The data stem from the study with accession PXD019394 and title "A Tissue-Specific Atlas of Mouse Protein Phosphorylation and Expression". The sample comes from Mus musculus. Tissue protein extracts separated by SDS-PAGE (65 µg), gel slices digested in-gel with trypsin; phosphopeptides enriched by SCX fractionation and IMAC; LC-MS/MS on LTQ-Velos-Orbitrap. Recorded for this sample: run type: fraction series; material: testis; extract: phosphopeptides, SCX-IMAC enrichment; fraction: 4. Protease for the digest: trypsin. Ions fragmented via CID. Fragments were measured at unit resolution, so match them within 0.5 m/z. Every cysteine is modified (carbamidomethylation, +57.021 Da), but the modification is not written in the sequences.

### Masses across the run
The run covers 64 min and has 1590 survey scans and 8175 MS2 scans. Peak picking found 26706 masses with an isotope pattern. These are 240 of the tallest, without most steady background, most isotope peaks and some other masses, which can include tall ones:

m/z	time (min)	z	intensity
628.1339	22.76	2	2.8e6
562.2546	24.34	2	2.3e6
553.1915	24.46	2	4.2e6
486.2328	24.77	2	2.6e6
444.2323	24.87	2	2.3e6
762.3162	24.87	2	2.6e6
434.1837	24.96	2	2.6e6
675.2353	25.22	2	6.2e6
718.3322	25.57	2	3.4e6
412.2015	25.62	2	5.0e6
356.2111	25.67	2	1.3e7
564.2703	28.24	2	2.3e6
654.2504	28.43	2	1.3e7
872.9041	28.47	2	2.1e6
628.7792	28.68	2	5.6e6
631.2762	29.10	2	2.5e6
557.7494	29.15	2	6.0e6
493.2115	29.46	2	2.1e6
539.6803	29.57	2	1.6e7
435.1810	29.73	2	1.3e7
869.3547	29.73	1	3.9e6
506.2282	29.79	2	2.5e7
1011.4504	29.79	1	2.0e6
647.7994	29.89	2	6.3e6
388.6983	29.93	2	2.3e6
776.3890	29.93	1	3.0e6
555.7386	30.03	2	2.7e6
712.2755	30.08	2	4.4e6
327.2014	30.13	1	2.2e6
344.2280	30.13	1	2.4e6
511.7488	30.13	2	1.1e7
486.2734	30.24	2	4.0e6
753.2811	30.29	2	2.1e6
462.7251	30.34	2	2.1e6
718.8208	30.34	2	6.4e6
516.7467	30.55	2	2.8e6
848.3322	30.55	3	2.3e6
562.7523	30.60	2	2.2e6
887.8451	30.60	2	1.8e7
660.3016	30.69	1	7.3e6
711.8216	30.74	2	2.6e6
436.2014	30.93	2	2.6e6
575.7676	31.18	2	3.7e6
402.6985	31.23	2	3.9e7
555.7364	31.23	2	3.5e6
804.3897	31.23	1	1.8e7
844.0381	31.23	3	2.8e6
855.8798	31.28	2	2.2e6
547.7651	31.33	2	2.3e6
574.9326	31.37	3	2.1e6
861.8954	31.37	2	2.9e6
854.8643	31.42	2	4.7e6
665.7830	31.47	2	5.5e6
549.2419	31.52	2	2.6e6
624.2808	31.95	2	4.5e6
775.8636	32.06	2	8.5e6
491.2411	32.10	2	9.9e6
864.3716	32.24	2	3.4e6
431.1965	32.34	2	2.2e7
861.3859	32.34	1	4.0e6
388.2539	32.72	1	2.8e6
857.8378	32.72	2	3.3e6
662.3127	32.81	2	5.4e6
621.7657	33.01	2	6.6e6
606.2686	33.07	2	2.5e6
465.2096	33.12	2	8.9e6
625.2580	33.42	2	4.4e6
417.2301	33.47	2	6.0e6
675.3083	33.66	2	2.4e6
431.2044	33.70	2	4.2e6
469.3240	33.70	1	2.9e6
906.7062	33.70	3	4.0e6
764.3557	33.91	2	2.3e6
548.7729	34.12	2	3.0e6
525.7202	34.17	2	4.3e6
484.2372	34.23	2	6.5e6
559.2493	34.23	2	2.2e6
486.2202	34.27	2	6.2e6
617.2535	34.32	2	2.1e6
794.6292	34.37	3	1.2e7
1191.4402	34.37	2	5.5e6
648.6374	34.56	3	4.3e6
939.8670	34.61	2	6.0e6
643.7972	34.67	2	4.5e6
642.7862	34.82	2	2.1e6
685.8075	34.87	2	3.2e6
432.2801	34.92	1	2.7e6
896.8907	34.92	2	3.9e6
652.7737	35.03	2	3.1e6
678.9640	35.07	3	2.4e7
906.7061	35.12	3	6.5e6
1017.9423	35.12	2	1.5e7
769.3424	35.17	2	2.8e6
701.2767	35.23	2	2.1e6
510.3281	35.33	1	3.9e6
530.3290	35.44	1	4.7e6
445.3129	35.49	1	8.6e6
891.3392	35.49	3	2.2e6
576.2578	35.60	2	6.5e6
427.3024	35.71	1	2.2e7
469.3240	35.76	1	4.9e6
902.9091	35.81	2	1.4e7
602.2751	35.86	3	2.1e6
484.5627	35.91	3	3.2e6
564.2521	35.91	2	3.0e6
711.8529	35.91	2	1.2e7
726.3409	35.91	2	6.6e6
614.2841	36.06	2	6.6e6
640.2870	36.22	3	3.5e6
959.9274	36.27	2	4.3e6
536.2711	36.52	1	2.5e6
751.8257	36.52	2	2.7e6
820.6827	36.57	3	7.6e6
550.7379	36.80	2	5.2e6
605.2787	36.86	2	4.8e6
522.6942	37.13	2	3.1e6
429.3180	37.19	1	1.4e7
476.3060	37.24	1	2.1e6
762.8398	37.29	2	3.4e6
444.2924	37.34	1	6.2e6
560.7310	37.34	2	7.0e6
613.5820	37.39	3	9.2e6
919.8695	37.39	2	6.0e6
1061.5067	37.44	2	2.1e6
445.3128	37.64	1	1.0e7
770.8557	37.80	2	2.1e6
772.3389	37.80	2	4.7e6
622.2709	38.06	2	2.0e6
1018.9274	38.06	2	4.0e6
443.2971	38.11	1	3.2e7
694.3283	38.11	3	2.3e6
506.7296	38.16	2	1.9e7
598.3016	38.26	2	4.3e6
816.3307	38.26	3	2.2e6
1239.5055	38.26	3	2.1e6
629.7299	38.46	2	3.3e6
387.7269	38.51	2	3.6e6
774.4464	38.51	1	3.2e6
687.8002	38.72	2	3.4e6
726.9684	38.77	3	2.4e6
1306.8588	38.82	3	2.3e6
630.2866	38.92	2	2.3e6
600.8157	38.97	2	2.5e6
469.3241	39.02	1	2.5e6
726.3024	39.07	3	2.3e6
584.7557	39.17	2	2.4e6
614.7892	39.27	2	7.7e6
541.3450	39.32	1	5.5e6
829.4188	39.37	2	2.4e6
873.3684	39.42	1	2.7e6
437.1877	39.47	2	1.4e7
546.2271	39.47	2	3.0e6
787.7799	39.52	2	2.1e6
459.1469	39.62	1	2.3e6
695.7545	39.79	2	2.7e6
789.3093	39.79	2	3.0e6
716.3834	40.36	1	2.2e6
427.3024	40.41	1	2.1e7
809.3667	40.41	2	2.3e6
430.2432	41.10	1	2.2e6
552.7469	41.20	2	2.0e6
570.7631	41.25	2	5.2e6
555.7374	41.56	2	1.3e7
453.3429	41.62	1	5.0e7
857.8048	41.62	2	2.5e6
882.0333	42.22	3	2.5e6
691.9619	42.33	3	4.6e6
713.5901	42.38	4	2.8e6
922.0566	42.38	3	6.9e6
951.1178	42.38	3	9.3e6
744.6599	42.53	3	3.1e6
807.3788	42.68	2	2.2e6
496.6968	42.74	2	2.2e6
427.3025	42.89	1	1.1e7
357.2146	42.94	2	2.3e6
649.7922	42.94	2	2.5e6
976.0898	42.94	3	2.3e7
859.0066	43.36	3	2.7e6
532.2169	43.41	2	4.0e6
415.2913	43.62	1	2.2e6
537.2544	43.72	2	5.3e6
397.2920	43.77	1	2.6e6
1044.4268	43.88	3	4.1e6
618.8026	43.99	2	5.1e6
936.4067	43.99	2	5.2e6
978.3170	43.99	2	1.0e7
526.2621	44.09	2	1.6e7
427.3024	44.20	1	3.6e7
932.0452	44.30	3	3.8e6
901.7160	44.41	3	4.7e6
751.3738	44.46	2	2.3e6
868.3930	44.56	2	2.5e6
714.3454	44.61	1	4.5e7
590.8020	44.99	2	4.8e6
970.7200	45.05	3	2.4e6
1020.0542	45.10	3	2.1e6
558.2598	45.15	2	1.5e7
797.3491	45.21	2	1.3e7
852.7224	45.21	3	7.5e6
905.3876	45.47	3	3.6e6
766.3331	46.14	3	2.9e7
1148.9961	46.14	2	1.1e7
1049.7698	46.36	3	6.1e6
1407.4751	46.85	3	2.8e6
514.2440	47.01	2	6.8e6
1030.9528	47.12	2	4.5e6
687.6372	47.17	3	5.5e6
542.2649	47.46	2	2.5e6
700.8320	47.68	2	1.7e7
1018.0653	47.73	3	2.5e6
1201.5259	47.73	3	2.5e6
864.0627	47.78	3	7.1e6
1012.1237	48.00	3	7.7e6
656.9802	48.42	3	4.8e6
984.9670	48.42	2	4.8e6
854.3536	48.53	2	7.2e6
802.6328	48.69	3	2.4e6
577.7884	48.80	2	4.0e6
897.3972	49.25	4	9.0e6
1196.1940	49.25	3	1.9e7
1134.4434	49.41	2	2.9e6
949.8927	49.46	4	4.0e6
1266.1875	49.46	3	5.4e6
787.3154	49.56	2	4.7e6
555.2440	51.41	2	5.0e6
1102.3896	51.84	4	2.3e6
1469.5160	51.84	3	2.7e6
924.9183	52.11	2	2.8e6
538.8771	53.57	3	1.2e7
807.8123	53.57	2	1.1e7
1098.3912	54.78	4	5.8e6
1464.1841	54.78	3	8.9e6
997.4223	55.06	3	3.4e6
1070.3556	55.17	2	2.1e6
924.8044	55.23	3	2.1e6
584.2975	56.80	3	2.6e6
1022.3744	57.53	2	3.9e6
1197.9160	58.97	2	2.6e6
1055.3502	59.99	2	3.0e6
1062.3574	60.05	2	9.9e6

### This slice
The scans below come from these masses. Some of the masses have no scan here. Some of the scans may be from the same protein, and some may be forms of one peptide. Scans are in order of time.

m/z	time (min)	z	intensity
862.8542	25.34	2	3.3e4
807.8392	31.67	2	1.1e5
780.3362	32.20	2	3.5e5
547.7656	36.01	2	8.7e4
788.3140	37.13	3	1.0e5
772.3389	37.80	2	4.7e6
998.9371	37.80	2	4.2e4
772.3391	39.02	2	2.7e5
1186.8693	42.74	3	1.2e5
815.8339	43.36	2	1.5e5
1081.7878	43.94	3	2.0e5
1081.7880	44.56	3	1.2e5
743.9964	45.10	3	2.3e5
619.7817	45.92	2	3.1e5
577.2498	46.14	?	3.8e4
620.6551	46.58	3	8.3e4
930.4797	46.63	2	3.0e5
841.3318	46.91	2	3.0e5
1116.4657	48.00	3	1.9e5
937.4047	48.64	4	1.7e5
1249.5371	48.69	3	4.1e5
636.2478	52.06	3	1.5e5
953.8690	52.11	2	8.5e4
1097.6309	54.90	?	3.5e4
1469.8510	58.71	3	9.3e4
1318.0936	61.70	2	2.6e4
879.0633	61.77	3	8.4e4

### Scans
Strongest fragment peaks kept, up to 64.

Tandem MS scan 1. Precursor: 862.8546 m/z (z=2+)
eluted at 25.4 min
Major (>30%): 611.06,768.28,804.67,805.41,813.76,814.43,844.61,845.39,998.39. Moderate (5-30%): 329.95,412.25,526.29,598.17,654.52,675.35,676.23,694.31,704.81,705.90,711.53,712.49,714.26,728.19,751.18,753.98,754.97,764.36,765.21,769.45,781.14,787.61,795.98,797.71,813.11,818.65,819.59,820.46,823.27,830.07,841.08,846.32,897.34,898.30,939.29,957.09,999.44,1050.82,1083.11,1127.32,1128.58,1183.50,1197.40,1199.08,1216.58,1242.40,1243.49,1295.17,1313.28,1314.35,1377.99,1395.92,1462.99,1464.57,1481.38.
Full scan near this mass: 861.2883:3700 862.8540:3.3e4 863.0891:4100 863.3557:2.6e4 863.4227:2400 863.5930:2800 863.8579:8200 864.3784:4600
Putative peptide: LS[Phospho]SDDETEGGQNPAPK - 0.50; LSS[Phospho]DDETEGGQNPAPK - 0.45
Too few site-determining ions to place the modification firmly.
Marked peaks for the first candidate: y4 (412.25); y5 (526.29); b5 (598.17); y7-NH3 (694.31); y7 (711.53); y7 isotope (712.49); y8-NH3 (751.18); y8 (768.28); y8 isotope (769.45); parent-H3PO4²⁺ (813.76); y9 (897.34); y9 isotope (898.30); b8-H2O (939.29); b8 (957.09); y10 (998.39); y10 isotope (999.44); y11 (1127.32); y12 (1242.40); b12 (1313.28); b12 isotope (1314.35); b14 (1481.38)

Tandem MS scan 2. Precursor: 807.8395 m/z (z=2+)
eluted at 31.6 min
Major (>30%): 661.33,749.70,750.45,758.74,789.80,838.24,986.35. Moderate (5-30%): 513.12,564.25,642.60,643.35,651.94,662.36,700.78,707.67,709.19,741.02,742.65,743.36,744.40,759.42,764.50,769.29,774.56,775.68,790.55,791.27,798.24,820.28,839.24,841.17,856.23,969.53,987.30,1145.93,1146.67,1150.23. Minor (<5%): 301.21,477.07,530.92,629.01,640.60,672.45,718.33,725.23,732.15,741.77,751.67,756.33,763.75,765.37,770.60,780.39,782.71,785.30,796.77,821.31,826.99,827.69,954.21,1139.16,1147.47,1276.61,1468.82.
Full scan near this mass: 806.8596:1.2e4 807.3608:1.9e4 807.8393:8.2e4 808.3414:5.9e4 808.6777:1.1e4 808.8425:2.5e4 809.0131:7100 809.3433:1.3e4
Putative peptide: LTS[Phospho]SCPDLPSQSDK - 0.70; LTSS[Phospho]CPDLPSQSDK - 0.30
Too few site-determining ions to place the modification firmly.
Marked peaks for the first candidate: y4 (477.07); y5 (564.25); b5 (629.01); y12-H3PO4²⁺ (651.94); y6 (661.33); y6 isotope (662.36); y12²⁺ (700.78); b7-H3PO4 (743.36); b7-H3PO4 isotope (744.40); y7-H2O (756.33); parent-H3PO4²⁺ (758.74); y7 (774.56); b7 (841.17); b8-H3PO4 (856.23); b8 (954.21); y9-NH3 (969.53); y9 (986.35); y9 isotope (987.30); y10 (1146.67)

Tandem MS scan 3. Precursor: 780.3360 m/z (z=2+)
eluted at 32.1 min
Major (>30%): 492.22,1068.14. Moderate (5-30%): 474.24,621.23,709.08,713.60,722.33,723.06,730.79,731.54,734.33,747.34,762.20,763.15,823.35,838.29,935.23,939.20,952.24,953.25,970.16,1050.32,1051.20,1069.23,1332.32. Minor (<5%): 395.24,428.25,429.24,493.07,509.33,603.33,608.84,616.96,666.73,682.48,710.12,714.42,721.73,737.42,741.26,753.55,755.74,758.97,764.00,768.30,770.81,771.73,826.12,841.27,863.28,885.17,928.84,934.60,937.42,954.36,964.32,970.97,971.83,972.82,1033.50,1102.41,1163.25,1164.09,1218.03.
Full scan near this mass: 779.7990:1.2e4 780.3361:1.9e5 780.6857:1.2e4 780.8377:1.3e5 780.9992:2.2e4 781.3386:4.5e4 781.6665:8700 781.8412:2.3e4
Putative peptide: NLNSS[Phospho]TELEPM[Oxidation]TK - 0.70; NLNS[Phospho]STELEPM[Oxidation]TK - 0.25; NLNSST[Phospho]ELEPM[Oxidation]TK - 0.05
Too few site-determining ions to place the modification firmly.
Marked peaks for the first candidate: y3 (395.24); y4 (492.22); y4 isotope (493.07); y5 (621.23); y12²⁺ (723.06); parent-H3PO4²⁺ (731.54); y6 (734.33); b7 (826.12); b8-H3PO4 (841.27); y7 (863.28); b8 (939.20); y8 (964.32); b9-H3PO4 (970.16); b9-H3PO4 isotope (970.97); y9-H3PO4 (1033.50); b9-H2O (1050.32); b9-NH3 (1051.20); b9 (1068.14); b9 isotope (1069.23); y11 (1332.32)

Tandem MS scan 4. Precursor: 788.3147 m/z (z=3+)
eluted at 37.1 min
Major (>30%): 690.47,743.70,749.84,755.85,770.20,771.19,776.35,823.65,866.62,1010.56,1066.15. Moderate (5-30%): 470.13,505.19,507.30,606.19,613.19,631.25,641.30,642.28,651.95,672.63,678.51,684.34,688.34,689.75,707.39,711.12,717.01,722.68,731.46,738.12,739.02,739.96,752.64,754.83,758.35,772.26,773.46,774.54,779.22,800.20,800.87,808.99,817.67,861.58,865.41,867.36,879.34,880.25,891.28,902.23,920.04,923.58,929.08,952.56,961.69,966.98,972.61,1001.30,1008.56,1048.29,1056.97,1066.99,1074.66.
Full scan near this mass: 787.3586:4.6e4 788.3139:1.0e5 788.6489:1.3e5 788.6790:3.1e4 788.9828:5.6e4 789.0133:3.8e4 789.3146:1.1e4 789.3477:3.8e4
Putative peptide: DVESSLSS[Phospho]CRNS[Phospho]SSTVSCLK - 0.15; DVESSLSS[Phospho]CRNSS[Phospho]STVSCLK - 0.15; DVESSLSS[Phospho]CRNSSS[Phospho]TVSCLK - 0.15; DVESSLSSCRNS[Phospho]S[Phospho]STVSCLK - 0.10; anything else - 0.45
Too few site-determining ions to place the modification firmly.
Marked peaks for the first candidate: y4 (507.30); y5 (606.19); b6 (631.25); y6 (707.39); y12²⁺ (739.96); parent-H3PO4³⁺ (755.85); b13-H2O²⁺ or y7-H2O (776.35); y13²⁺ (823.65); y14²⁺ (866.62); b15²⁺ (879.34); y15²⁺ or b17-H3PO4²⁺ (923.58); b16²⁺ (929.08); y16²⁺ (966.98); b17²⁺ (972.61); y17-H2O²⁺ (1001.30); y17²⁺ (1010.56); y9 (1048.29)

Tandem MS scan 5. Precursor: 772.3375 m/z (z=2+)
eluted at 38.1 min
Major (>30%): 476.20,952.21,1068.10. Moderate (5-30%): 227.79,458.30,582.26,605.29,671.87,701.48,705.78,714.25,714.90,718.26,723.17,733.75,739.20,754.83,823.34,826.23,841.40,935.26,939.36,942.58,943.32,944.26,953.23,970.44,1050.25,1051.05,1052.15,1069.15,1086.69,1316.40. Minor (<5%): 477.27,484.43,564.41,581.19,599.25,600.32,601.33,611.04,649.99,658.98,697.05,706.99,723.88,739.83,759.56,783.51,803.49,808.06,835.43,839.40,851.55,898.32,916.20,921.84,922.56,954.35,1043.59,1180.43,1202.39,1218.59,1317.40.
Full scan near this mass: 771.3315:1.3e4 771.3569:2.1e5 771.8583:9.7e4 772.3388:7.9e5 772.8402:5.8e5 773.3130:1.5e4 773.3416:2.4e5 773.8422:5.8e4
Putative peptide: NLNSS[Phospho]TELEPMTK - 0.55; NLNS[Phospho]STELEPMTK - 0.30; NLNSST[Phospho]ELEPMTK - 0.10
Too few site-determining ions to place the modification firmly.
Marked peaks for the first candidate: y4 (476.20); y4 isotope (477.27); b6-H3PO4 (599.25); y5 (605.29); b6 (697.05); y6 (718.26); parent-H3PO4²⁺ (723.17); b7 (826.23); b8-H3PO4 (841.40); b8 (939.36); b9-H3PO4 (970.44); b9-H2O (1050.25); y10 (1202.39); y11-H3PO4 (1218.59); y11 (1316.40); y11 isotope (1317.40)

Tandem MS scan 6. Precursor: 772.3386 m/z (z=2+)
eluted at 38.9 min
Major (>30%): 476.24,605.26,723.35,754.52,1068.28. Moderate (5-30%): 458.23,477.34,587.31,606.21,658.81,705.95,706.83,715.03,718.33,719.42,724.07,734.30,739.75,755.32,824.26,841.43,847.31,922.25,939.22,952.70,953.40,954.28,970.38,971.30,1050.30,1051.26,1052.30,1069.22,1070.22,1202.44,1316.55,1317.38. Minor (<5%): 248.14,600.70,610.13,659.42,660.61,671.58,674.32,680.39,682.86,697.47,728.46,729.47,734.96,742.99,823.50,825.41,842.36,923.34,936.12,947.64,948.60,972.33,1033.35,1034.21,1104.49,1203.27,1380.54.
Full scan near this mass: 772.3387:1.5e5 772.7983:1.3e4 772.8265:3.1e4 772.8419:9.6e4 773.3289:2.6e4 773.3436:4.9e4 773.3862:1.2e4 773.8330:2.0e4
Putative peptide: NLNSS[Phospho]TELEPMTK - 0.50; NLNS[Phospho]STELEPMTK - 0.50
Too few site-determining ions to place the modification firmly.
Marked peaks for the first candidate: y2 (248.14); y4-H2O (458.23); y4 (476.24); y4 isotope (477.34); y5-H2O (587.31); y5 (605.26); y5 isotope (606.21); y11²⁺ (658.81); y6 (718.33); y6 isotope (719.42); parent-H3PO4²⁺ (723.35); b8-H3PO4 (841.43); y7 (847.31); b8-NH3 (922.25); b8-NH3 isotope (923.34); b8 (939.22); b9-H3PO4 (970.38); b9-H3PO4 isotope (971.30); b9-H2O (1050.30); b9-NH3 (1051.26); b9-NH3 isotope (1052.30); b9 (1068.28); b9 isotope (1069.22); y10-H3PO4 (1104.49); y10 (1202.44); y10 isotope (1203.27); y11 (1316.55); b12-NH3 (1380.54)

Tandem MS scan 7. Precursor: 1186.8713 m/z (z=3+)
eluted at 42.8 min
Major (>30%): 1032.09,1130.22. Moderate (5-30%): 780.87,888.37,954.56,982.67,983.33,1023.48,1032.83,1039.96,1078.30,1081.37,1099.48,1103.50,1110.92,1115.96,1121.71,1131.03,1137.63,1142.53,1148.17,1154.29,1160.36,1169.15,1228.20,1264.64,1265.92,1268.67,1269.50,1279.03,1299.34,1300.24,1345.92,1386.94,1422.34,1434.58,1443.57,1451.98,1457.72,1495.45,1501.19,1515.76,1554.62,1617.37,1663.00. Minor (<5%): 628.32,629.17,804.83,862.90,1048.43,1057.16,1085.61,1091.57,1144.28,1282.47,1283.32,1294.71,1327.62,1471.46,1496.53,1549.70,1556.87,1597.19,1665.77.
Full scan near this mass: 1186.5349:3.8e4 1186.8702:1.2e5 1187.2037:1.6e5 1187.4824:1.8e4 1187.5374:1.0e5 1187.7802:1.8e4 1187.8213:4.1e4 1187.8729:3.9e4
Putative peptide: NITTGASAASQTPVPVGPAGGCES[Phospho]PLGS[Phospho]KEDLNSK with an M+1 precursor - 0.55; NITTGASAASQTPVPVGPAGGCES[Phospho]PLGSKEDLNS[Phospho]K with an M+1 precursor - 0.30; anything else - 0.15
Too few site-determining ions to place the modification firmly.
Marked peaks for the first candidate: b7-NH3 (628.32); y18-H3PO4²⁺ (954.56); y8-NH3 or y19-H3PO4²⁺ (983.33); y19²⁺ (1032.09); y20-H3PO4²⁺ (1032.83); y20²⁺ or y21-H3PO4²⁺ (1081.37); b12-H2O (1085.61); b12 (1103.50); y21²⁺ (1130.22); parent-H3PO4³⁺ (1154.29); y23²⁺ (1228.20); y24²⁺ (1279.03); y12 (1434.58); y31-H3PO4²⁺ (1515.76); b32-H3PO4²⁺ (1556.87); b33²⁺ (1663.00); y33²⁺ (1665.77)

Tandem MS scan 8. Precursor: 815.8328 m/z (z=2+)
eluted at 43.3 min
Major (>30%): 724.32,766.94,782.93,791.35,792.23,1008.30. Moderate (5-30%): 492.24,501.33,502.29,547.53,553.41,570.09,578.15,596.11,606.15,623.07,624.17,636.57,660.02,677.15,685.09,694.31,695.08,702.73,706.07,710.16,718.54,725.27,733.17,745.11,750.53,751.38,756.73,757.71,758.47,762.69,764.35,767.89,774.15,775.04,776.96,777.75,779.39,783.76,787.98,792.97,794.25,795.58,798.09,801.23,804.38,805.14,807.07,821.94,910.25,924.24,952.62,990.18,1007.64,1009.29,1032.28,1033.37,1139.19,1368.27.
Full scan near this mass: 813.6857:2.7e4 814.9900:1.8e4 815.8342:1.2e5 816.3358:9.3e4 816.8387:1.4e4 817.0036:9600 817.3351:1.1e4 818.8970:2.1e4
Putative peptide: YVNDMWPGS[Phospho]PQEK - 0.99
Marked peaks: b4 (492.24); y4 (501.33); y4 isotope (502.29); b5-NH3 (606.15); b5 (623.07); b5 isotope (624.17); y11²⁺ or y12-H3PO4²⁺ (685.09); y7-H3PO4 (724.32); parent-H3PO4²⁺ (766.94); b6-H2O (791.35); b6-NH3 (792.23); y8-H3PO4 (910.25); y8 (1008.30); y8 isotope (1009.29); b9-H3PO4 (1032.28); b9-H3PO4 isotope (1033.37); y9 (1139.19)

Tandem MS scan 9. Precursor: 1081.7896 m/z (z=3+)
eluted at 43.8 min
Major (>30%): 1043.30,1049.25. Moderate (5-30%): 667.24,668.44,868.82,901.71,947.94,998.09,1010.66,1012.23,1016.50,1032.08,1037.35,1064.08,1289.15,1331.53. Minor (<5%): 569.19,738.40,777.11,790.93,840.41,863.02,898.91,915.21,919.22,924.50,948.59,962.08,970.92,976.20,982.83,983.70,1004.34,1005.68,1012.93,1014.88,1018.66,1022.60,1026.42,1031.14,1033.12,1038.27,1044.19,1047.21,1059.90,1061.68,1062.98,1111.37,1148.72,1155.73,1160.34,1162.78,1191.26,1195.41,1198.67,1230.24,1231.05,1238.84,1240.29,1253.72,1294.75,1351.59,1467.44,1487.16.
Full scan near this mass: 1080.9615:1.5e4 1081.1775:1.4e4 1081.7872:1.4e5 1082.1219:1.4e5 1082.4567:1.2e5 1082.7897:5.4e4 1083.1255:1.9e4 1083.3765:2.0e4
Putative peptide: [Acetyl]-ASSSS[Phospho]PERGLEALRDTDES[Phospho]EGEAPGPSGPR - 0.45; [Acetyl]-AS[Phospho]SSSPERGLEALRDTDES[Phospho]EGEAPGPSGPR - 0.20; [Acetyl]-ASS[Phospho]SSPERGLEALRDTDES[Phospho]EGEAPGPSGPR - 0.20; [Acetyl]-ASSS[Phospho]SPERGLEALRDTDES[Phospho]EGEAPGPSGPR - 0.15
Too few site-determining ions to place the modification firmly.
Marked peaks for the first candidate: y7 (667.24); y8 (738.40); b15-H3PO4²⁺ (790.93); b17-H3PO4²⁺ (898.91); b17²⁺ (947.94); y19-H3PO4²⁺ (962.08); y19²⁺ (1010.66); y20-H3PO4²⁺ (1026.42); b19-H3PO4²⁺ (1047.21); parent-H3PO4³⁺ (1049.25); b23-H3PO4²⁺ (1240.29); b23²⁺ (1289.15); y13-H2O (1331.53); y25²⁺ (1351.59)

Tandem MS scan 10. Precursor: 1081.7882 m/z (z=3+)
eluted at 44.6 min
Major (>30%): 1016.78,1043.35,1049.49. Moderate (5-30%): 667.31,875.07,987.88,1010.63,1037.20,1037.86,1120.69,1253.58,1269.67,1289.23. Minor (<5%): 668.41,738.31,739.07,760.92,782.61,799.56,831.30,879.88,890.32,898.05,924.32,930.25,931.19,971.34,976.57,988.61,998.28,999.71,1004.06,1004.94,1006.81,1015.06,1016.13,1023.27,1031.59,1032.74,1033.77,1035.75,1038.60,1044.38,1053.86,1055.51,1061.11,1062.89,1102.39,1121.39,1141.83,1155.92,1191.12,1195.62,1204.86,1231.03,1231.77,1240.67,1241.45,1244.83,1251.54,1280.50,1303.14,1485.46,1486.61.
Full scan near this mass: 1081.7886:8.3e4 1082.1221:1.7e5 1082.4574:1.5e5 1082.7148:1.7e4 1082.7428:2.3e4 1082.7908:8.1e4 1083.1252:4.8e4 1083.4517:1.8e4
Putative peptide: [Acetyl]-AS[Phospho]SSS[Phospho]PERGLEALRDTDESEGEAPGPSGPR - 0.25; [Acetyl]-ASS[Phospho]SS[Phospho]PERGLEALRDTDESEGEAPGPSGPR - 0.25; [Acetyl]-ASSS[Phospho]S[Phospho]PERGLEALRDTDESEGEAPGPSGPR - 0.25; [Acetyl]-ASS[Phospho]S[Phospho]SPERGLEALRDTDESEGEAPGPSGPR - 0.05; anything else - 0.20
Too few site-determining ions to place the modification firmly.
Marked peaks for the first candidate: y7 (667.31); y7 isotope (668.41); y8 (738.31); y25³⁺ (875.07); b15²⁺ (879.88); y10 (924.32); b17²⁺ (987.88); b9-H2O or b18-H2O²⁺ (1043.35); parent-H3PO4³⁺ (1049.49); y22²⁺ (1120.69); b22²⁺ (1253.58); y13 (1269.67); b23²⁺ (1289.23); y15 (1485.46); y15 isotope (1486.61)

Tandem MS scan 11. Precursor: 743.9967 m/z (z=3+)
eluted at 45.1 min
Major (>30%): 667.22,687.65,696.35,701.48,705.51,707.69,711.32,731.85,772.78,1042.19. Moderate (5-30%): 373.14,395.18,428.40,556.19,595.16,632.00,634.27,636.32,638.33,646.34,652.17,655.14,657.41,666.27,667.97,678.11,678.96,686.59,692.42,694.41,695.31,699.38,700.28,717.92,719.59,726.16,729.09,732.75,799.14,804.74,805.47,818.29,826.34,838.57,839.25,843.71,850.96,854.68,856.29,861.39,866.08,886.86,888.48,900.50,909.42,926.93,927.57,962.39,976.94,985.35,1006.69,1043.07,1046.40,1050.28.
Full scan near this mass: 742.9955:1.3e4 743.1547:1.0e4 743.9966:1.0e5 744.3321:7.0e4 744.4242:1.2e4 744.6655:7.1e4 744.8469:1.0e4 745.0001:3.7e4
Putative peptide: EIGINEDQFQEACTS[Phospho]PLAK - 0.90
Marked peaks: y4 (428.40); y5 (595.16); b6-H2O (638.33); y11²⁺ (666.27); b12²⁺ (687.65); y6 (696.35); parent-H3PO4³⁺ (711.32); b14²⁺ (818.29); y7 (856.29); y15²⁺ or y8-H2O (909.42); y8 (927.57); b18²⁺ or y18-H2O²⁺ (1042.19); b9 (1046.40)

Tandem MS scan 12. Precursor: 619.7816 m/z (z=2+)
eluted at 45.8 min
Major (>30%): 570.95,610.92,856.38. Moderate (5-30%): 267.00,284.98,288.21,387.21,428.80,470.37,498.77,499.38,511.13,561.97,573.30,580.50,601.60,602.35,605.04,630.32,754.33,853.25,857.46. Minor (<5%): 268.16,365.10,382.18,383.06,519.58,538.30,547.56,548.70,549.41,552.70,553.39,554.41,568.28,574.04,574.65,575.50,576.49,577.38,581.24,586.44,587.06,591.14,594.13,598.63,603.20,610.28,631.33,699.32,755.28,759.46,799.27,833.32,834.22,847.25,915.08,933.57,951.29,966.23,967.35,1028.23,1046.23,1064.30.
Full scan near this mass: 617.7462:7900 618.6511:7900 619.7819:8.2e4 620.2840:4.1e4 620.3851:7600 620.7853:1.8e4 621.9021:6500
Putative peptide: GSGT[Phospho]PEGWVLR - 0.98
Marked peaks: b4-H3PO4 (284.98); y2 (288.21); b4-H2O (365.10); b5-H3PO4 (382.18); b4 (383.06); y3 (387.21); y7²⁺ (428.80); y8-H3PO4²⁺ (470.37); y9-H3PO4²⁺ (498.77); b6-H3PO4 (511.13); b7-H3PO4 (568.28); parent-H3PO4²⁺ (570.95); y4 (573.30); b6-H2O (591.14); parent-H2O²⁺ (610.92); y5 (630.32); y5 isotope (631.33); b8-H3PO4 (754.33); b8-H3PO4 isotope (755.28); b9-H3PO4 (853.25); y7 (856.38); y7 isotope (857.46); b9 (951.29); b10 (1064.30)

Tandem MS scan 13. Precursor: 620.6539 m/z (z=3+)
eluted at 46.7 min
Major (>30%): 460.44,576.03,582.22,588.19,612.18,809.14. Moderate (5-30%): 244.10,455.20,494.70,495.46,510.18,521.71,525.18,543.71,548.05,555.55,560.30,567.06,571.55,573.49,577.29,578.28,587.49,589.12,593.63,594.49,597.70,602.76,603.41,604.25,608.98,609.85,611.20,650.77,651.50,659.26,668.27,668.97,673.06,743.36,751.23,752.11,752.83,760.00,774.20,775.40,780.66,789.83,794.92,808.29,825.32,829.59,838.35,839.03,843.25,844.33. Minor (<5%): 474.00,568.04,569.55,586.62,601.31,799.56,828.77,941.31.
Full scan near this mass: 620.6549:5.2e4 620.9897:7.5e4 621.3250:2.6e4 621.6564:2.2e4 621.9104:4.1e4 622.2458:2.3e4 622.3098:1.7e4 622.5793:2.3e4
Putative peptide: ALSSGGSITS[Phospho]PPLSPALPK - 0.95
Marked peaks: y2 (244.10); y9²⁺ (460.44); y10-H3PO4²⁺ (494.70); y5 (525.18); y10²⁺ (543.71); b7 (560.30); b13-H3PO4²⁺ (576.03); parent-H3PO4³⁺ (588.19); y11²⁺ (594.49); y6 (612.18); y12²⁺ (650.77); b14²⁺ (668.27); b8 (673.06); y15²⁺ (751.23); b17-H3PO4²⁺ (760.00); b9 (774.20); y16²⁺ (794.92); b18-H3PO4²⁺ (808.29); b17²⁺ (809.14); y17²⁺ (838.35); b10-H3PO4 (843.25); b10 (941.31)

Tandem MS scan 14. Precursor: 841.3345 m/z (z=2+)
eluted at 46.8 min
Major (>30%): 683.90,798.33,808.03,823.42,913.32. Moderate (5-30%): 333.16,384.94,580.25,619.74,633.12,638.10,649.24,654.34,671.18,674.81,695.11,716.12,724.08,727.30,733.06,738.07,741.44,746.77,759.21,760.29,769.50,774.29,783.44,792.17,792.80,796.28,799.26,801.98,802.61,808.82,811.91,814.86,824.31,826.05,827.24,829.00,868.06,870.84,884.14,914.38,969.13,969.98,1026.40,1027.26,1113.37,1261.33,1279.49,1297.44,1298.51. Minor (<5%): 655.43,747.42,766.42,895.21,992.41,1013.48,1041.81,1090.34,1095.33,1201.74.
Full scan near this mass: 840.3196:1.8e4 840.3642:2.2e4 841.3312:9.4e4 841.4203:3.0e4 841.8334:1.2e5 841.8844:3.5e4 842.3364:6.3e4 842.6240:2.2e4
Putative peptide: GCS[Phospho]PSSLDGSSSFWK - 0.98
Marked peaks: y2 (333.16); b3 (384.94); b6-H2O (638.10); y12²⁺ (649.24); y5 (654.34); y5 isotope (655.43); b7-H3PO4 (671.18); y13-H3PO4²⁺ (683.90); y13²⁺ (733.06); parent-H3PO4²⁺ (792.17); y7 (798.33); y7 isotope (799.26); b8 (884.14); y8-H2O (895.21); y8 (913.32); y8 isotope (914.38); y9 (1026.40); y9 isotope (1027.26); y10-H2O (1095.33); y10 (1113.37); y12-H2O (1279.49); y12 (1297.44); y12 isotope (1298.51)

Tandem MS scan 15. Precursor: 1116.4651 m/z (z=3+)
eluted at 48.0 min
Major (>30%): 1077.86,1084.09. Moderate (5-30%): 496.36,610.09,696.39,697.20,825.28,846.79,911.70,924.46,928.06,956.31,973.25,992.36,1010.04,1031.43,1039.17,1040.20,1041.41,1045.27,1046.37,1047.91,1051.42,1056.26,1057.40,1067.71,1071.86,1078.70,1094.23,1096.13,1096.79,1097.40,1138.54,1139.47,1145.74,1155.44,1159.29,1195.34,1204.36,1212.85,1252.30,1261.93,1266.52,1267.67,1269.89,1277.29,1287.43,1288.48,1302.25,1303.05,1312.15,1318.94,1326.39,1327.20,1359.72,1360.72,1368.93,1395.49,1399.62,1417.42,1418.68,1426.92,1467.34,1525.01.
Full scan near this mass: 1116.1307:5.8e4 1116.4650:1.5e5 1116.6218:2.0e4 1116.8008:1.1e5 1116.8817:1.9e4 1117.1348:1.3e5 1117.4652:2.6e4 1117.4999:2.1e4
Putative peptide: ADLDTLDTKGQ[Deamidated]ES[Phospho]SS[Phospho]DQEQVDVESIDFSK - 0.35; ADLDTLDTKGQES[Phospho]SS[Phospho]DQ[Deamidated]EQVDVESIDFSK - 0.30; ADLDTLDTKGQES[Phospho]S[Phospho]SDQEQVDVESIDFSK with an M+1 precursor - 0.05; ADLDTLDTKGQES[Phospho]SS[Phospho]DQEQVDVESIDFSK with an M+1 precursor - 0.05; anything else - 0.25
Marked peaks for the first candidate: y4 (496.36); y6 (696.39); y7 (825.28); y8 (924.46); b17-H3PO4²⁺ (928.06); b9-NH3 (956.31); b9 (973.25); b18-H3PO4²⁺ (992.36); y9 (1039.17); b19-H3PO4²⁺ (1056.26); parent-H3PO4³⁺ (1084.09); y10 (1138.54); y10 isotope (1139.47); b22-H3PO4²⁺ or b21²⁺ (1212.85); b22²⁺ (1261.93); y11 (1266.52); y11 isotope (1267.67); b23-H3PO4²⁺ (1277.29); y22²⁺ (1302.25); b23²⁺ (1326.39); y12 (1395.49); b25²⁺ (1426.92); y25²⁺ (1467.34); y26²⁺ (1525.01)

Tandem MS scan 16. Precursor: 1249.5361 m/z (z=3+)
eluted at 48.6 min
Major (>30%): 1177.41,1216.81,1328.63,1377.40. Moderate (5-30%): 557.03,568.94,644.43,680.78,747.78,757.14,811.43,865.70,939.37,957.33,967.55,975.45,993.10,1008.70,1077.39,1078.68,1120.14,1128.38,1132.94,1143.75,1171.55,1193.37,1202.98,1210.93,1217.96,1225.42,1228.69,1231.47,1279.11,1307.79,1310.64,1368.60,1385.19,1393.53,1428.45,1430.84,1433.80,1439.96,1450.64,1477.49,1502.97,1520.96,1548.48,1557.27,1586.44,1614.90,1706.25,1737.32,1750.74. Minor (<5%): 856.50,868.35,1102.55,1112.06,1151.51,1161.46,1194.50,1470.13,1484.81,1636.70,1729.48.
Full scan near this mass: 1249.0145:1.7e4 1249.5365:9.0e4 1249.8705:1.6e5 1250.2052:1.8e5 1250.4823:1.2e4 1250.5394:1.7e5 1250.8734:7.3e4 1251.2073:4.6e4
Putative peptide: ESTSLGMSSLPTSDGFDHPAPSGQS[Phospho]PEVGS[Phospho]PTSLAR - 0.85; ESTSLGMSSLPTSDGFDHPAPS[Phospho]GQSPEVGS[Phospho]PTSLAR - 0.10
Too few site-determining ions to place the modification firmly.
Marked peaks for the first candidate: y6 (644.43); y12²⁺ (680.78); y7 (811.43); y16²⁺ (865.70); y8 (868.35); y9 (967.55); b10-H2O (975.45); y22-H3PO4²⁺ (1128.38); y22²⁺ (1177.41); y11 (1193.37); y11 isotope (1194.50); parent-H3PO4³⁺ (1216.81); b25-H3PO4²⁺ (1228.69); y26-H3PO4²⁺ or y25²⁺ (1328.63); y26-H2O²⁺ (1368.60); y26²⁺ (1377.40); y27-H3PO4²⁺ (1385.19); b14 (1393.53); b15 (1450.64); y28²⁺ (1477.49); b30-H3PO4²⁺ (1502.97); y29²⁺ (1520.96); y33-H2O²⁺ (1706.25)

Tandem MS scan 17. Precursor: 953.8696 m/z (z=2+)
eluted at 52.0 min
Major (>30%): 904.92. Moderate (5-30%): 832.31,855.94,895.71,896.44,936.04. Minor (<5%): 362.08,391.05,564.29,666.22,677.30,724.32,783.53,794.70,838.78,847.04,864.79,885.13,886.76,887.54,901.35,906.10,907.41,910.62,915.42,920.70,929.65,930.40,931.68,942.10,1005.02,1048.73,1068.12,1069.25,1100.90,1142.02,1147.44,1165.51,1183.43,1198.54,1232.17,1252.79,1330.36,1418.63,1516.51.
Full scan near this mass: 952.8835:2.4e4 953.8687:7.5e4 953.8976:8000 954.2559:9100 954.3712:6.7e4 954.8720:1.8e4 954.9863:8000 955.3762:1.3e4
Putative peptide: NEFWFS[Phospho]DGS[Phospho]LSDKSK - 0.85; NEFWFS[Phospho]DGSLS[Phospho]DKSK - 0.05
Too few site-determining ions to place the modification firmly.
Marked peaks for the first candidate: y14²⁺ (896.44); y8 (901.35); parent-H3PO4²⁺ (904.92); y12-H3PO4 (1418.63)

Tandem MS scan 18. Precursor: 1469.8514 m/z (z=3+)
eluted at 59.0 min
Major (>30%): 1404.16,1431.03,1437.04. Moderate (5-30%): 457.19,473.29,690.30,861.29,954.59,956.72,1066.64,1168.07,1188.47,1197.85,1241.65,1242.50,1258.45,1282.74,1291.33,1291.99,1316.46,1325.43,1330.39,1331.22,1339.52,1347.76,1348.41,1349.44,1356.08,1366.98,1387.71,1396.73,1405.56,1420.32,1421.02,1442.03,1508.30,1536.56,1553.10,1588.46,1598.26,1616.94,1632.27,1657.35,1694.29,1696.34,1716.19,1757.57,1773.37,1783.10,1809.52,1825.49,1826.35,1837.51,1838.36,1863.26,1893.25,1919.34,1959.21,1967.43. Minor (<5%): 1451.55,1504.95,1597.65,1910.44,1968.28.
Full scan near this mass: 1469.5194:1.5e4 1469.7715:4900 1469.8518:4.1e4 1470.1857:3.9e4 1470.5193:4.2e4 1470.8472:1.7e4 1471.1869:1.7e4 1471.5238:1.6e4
Putative peptide: no reliable match

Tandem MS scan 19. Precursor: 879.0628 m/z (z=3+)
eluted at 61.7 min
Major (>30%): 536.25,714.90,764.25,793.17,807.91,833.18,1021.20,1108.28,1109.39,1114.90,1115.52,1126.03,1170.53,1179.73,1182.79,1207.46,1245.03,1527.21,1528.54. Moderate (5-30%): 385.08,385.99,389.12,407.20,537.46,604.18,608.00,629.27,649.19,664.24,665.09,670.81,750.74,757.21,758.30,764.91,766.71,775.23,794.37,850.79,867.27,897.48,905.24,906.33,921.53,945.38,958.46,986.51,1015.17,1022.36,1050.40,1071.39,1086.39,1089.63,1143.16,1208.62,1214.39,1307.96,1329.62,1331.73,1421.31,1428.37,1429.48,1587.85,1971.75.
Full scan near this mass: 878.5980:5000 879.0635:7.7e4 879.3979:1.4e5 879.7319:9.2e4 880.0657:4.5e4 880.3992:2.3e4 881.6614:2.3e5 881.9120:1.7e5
Putative peptide: N[Deamidated]GVLPDCLTDGADVVSDLEQEEMK - 0.95
Marked peaks: b4 (385.08); y3-H2O (389.12); y3 (407.20); y4 (536.25); y10²⁺ (604.18); b12²⁺ (608.00); y5 (664.24); b14²⁺ (714.90); b7 (757.21); b15²⁺ (764.25); y14²⁺ or y6-H2O (775.23); y6 (793.17); b16²⁺ (807.91); y15²⁺ (833.18); y7 (906.33); b19²⁺ (986.51); y8 (1021.20); y8 isotope (1022.36); b20²⁺ (1050.40); b10 (1086.39); y9 (1108.28); y9 isotope (1109.39); b21²⁺ (1114.90); y20²⁺ (1126.03); b11 (1143.16); b22-H2O²⁺ (1170.53); b22²⁺ (1179.73); y21²⁺ (1182.79); y10 (1207.46); y10 isotope (1208.62); b12 (1214.39); b23²⁺ (1245.03); b13 (1329.62); y12 (1421.31); b14 (1428.37); b14 isotope (1429.48); b19 (1971.75)

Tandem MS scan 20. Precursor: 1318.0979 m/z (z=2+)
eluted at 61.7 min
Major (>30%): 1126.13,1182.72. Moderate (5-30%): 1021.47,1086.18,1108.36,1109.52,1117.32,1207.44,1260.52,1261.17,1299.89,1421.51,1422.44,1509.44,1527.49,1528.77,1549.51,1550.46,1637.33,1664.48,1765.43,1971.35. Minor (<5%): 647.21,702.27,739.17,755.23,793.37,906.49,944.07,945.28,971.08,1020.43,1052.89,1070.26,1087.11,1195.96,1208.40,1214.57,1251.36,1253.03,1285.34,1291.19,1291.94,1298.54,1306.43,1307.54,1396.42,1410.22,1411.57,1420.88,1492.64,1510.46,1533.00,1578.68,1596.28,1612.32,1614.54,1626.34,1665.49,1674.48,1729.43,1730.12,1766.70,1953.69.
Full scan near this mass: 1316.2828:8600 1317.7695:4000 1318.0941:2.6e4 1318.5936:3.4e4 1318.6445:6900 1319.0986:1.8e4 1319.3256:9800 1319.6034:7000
Same neutral mass as scan 19, in a different charge state and at about the same time. Shared peaks include scan 19's y6, y7, y8, y9, y10, y12, y20²⁺ and y21²⁺.
Putative peptide: N[Deamidated]GVLPDCLTDGADVVSDLEQEEMK - 0.95
Marked peaks: y5-NH3 (647.21); b7-H2O (739.17); y6 (793.37); y7 (906.49); y8 (1021.47); b10 (1086.18); b10 isotope (1087.11); y9 (1108.36); y9 isotope (1109.52); y20-H2O²⁺ or y20-NH3²⁺ (1117.32); y20²⁺ (1126.13); y21²⁺ (1182.72); y10 (1207.44); y10 isotope (1208.40); b12 (1214.57); y23²⁺ (1260.52); y11 (1306.43); y11 isotope (1307.54); y12 (1421.51); y12 isotope (1422.44); b15-H2O (1509.44); b15 (1527.49); y14 (1549.51); y14 isotope (1550.46); b16 (1614.54); y15 (1664.48); y15 isotope (1665.49); b17 (1729.43); y16 (1765.43); b19-H2O (1953.69)

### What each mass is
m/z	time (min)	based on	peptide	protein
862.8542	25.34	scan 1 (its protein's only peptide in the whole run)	LS[Phospho]SDDETEGGQNPAPK (site uncertain)	Ercc5 (rests on one peptide)
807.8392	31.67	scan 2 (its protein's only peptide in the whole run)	LTS[Phospho]SCPDLPSQSDK (site uncertain)	Stx17 (rests on one peptide)
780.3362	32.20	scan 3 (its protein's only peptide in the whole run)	NLNSS[Phospho]TELEPM[Oxidation]TK (site uncertain)	Vsig1 (rests on one peptide)
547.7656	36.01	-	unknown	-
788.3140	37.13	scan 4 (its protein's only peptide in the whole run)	DVESSLSS[Phospho]CRNS[Phospho]SSTVSCLK (only a guess)	Abca1, if the peptide is right (rests on one peptide)
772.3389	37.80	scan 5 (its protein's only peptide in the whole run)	NLNSS[Phospho]TELEPMTK (site uncertain)	Vsig1 (rests on one peptide)
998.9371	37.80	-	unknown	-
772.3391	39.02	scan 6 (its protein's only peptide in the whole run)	NLNSS[Phospho]TELEPMTK (site uncertain)	Vsig1 (rests on one peptide)
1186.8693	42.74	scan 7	NITTGASAASQTPVPVGPAGGCES[Phospho]PLGS[Phospho]KEDLNSK with an M+1 precursor (site uncertain)	Sipa1l2
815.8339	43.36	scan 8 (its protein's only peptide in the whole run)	YVNDMWPGS[Phospho]PQEK	Rsrp1 (rests on one peptide)
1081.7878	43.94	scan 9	[Acetyl]-ASSSS[Phospho]PERGLEALRDTDES[Phospho]EGEAPGPSGPR (site uncertain)	Ezhip
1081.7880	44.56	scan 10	[Acetyl]-AS[Phospho]SSS[Phospho]PERGLEALRDTDESEGEAPGPSGPR (only a guess)	Ezhip, if the peptide is right
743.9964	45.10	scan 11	EIGINEDQFQEACTS[Phospho]PLAK	Cfap36
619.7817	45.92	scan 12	GSGT[Phospho]PEGWVLR	Ezhip
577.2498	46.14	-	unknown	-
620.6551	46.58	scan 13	ALSSGGSITS[Phospho]PPLSPALPK	Gigyf2
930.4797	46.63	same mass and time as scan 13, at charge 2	ALSSGGSITS[Phospho]PPLSPALPK	Gigyf2
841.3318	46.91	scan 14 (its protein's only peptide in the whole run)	GCS[Phospho]PSSLDGSSSFWK	Tasor2 (rests on one peptide)
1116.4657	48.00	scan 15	ADLDTLDTKGQ[Deamidated]ES[Phospho]SS[Phospho]DQEQVDVESIDFSK (only a guess)	Champ1, if the peptide is right
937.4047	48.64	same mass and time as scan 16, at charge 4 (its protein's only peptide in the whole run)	ESTSLGMSSLPTSDGFDHPAPSGQS[Phospho]PEVGS[Phospho]PTSLAR (site uncertain)	Ddi2 (rests on one peptide)
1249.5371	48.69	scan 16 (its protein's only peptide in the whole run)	ESTSLGMSSLPTSDGFDHPAPSGQS[Phospho]PEVGS[Phospho]PTSLAR (site uncertain)	Ddi2 (rests on one peptide)
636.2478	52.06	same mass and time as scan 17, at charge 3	NEFWFS[Phospho]DGS[Phospho]LSDKSK (site uncertain)	Sipa1l2
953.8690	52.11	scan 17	NEFWFS[Phospho]DGS[Phospho]LSDKSK (site uncertain)	Sipa1l2
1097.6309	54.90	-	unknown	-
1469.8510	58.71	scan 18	unknown	-
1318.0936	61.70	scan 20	N[Deamidated]GVLPDCLTDGADVVSDLEQEEMK	Cfap36
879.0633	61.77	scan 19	N[Deamidated]GVLPDCLTDGADVVSDLEQEEMK	Cfap36

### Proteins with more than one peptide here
- Scans 7 and 17: 2 peptides of Signal-induced proliferation-associated 1-like protein 2 (Sipa1l2, Q80TE4). These scans cover residues 357-391 and 1544-1558 of its 1722 residues.
- Scans 9 and 12: 2 peptides of EZH inhibitory protein (Ezhip, B1B0V2). These scans cover residues 2-31 and 253-263 of its 589 residues. Scan 10 may belong here too.
- Scans 11, 19 and 20: 2 peptides of Cilia- and flagella-associated protein 36 (Cfap36, Q8C6E0). These scans cover residues 71-89 and 132-155 of its 343 residues.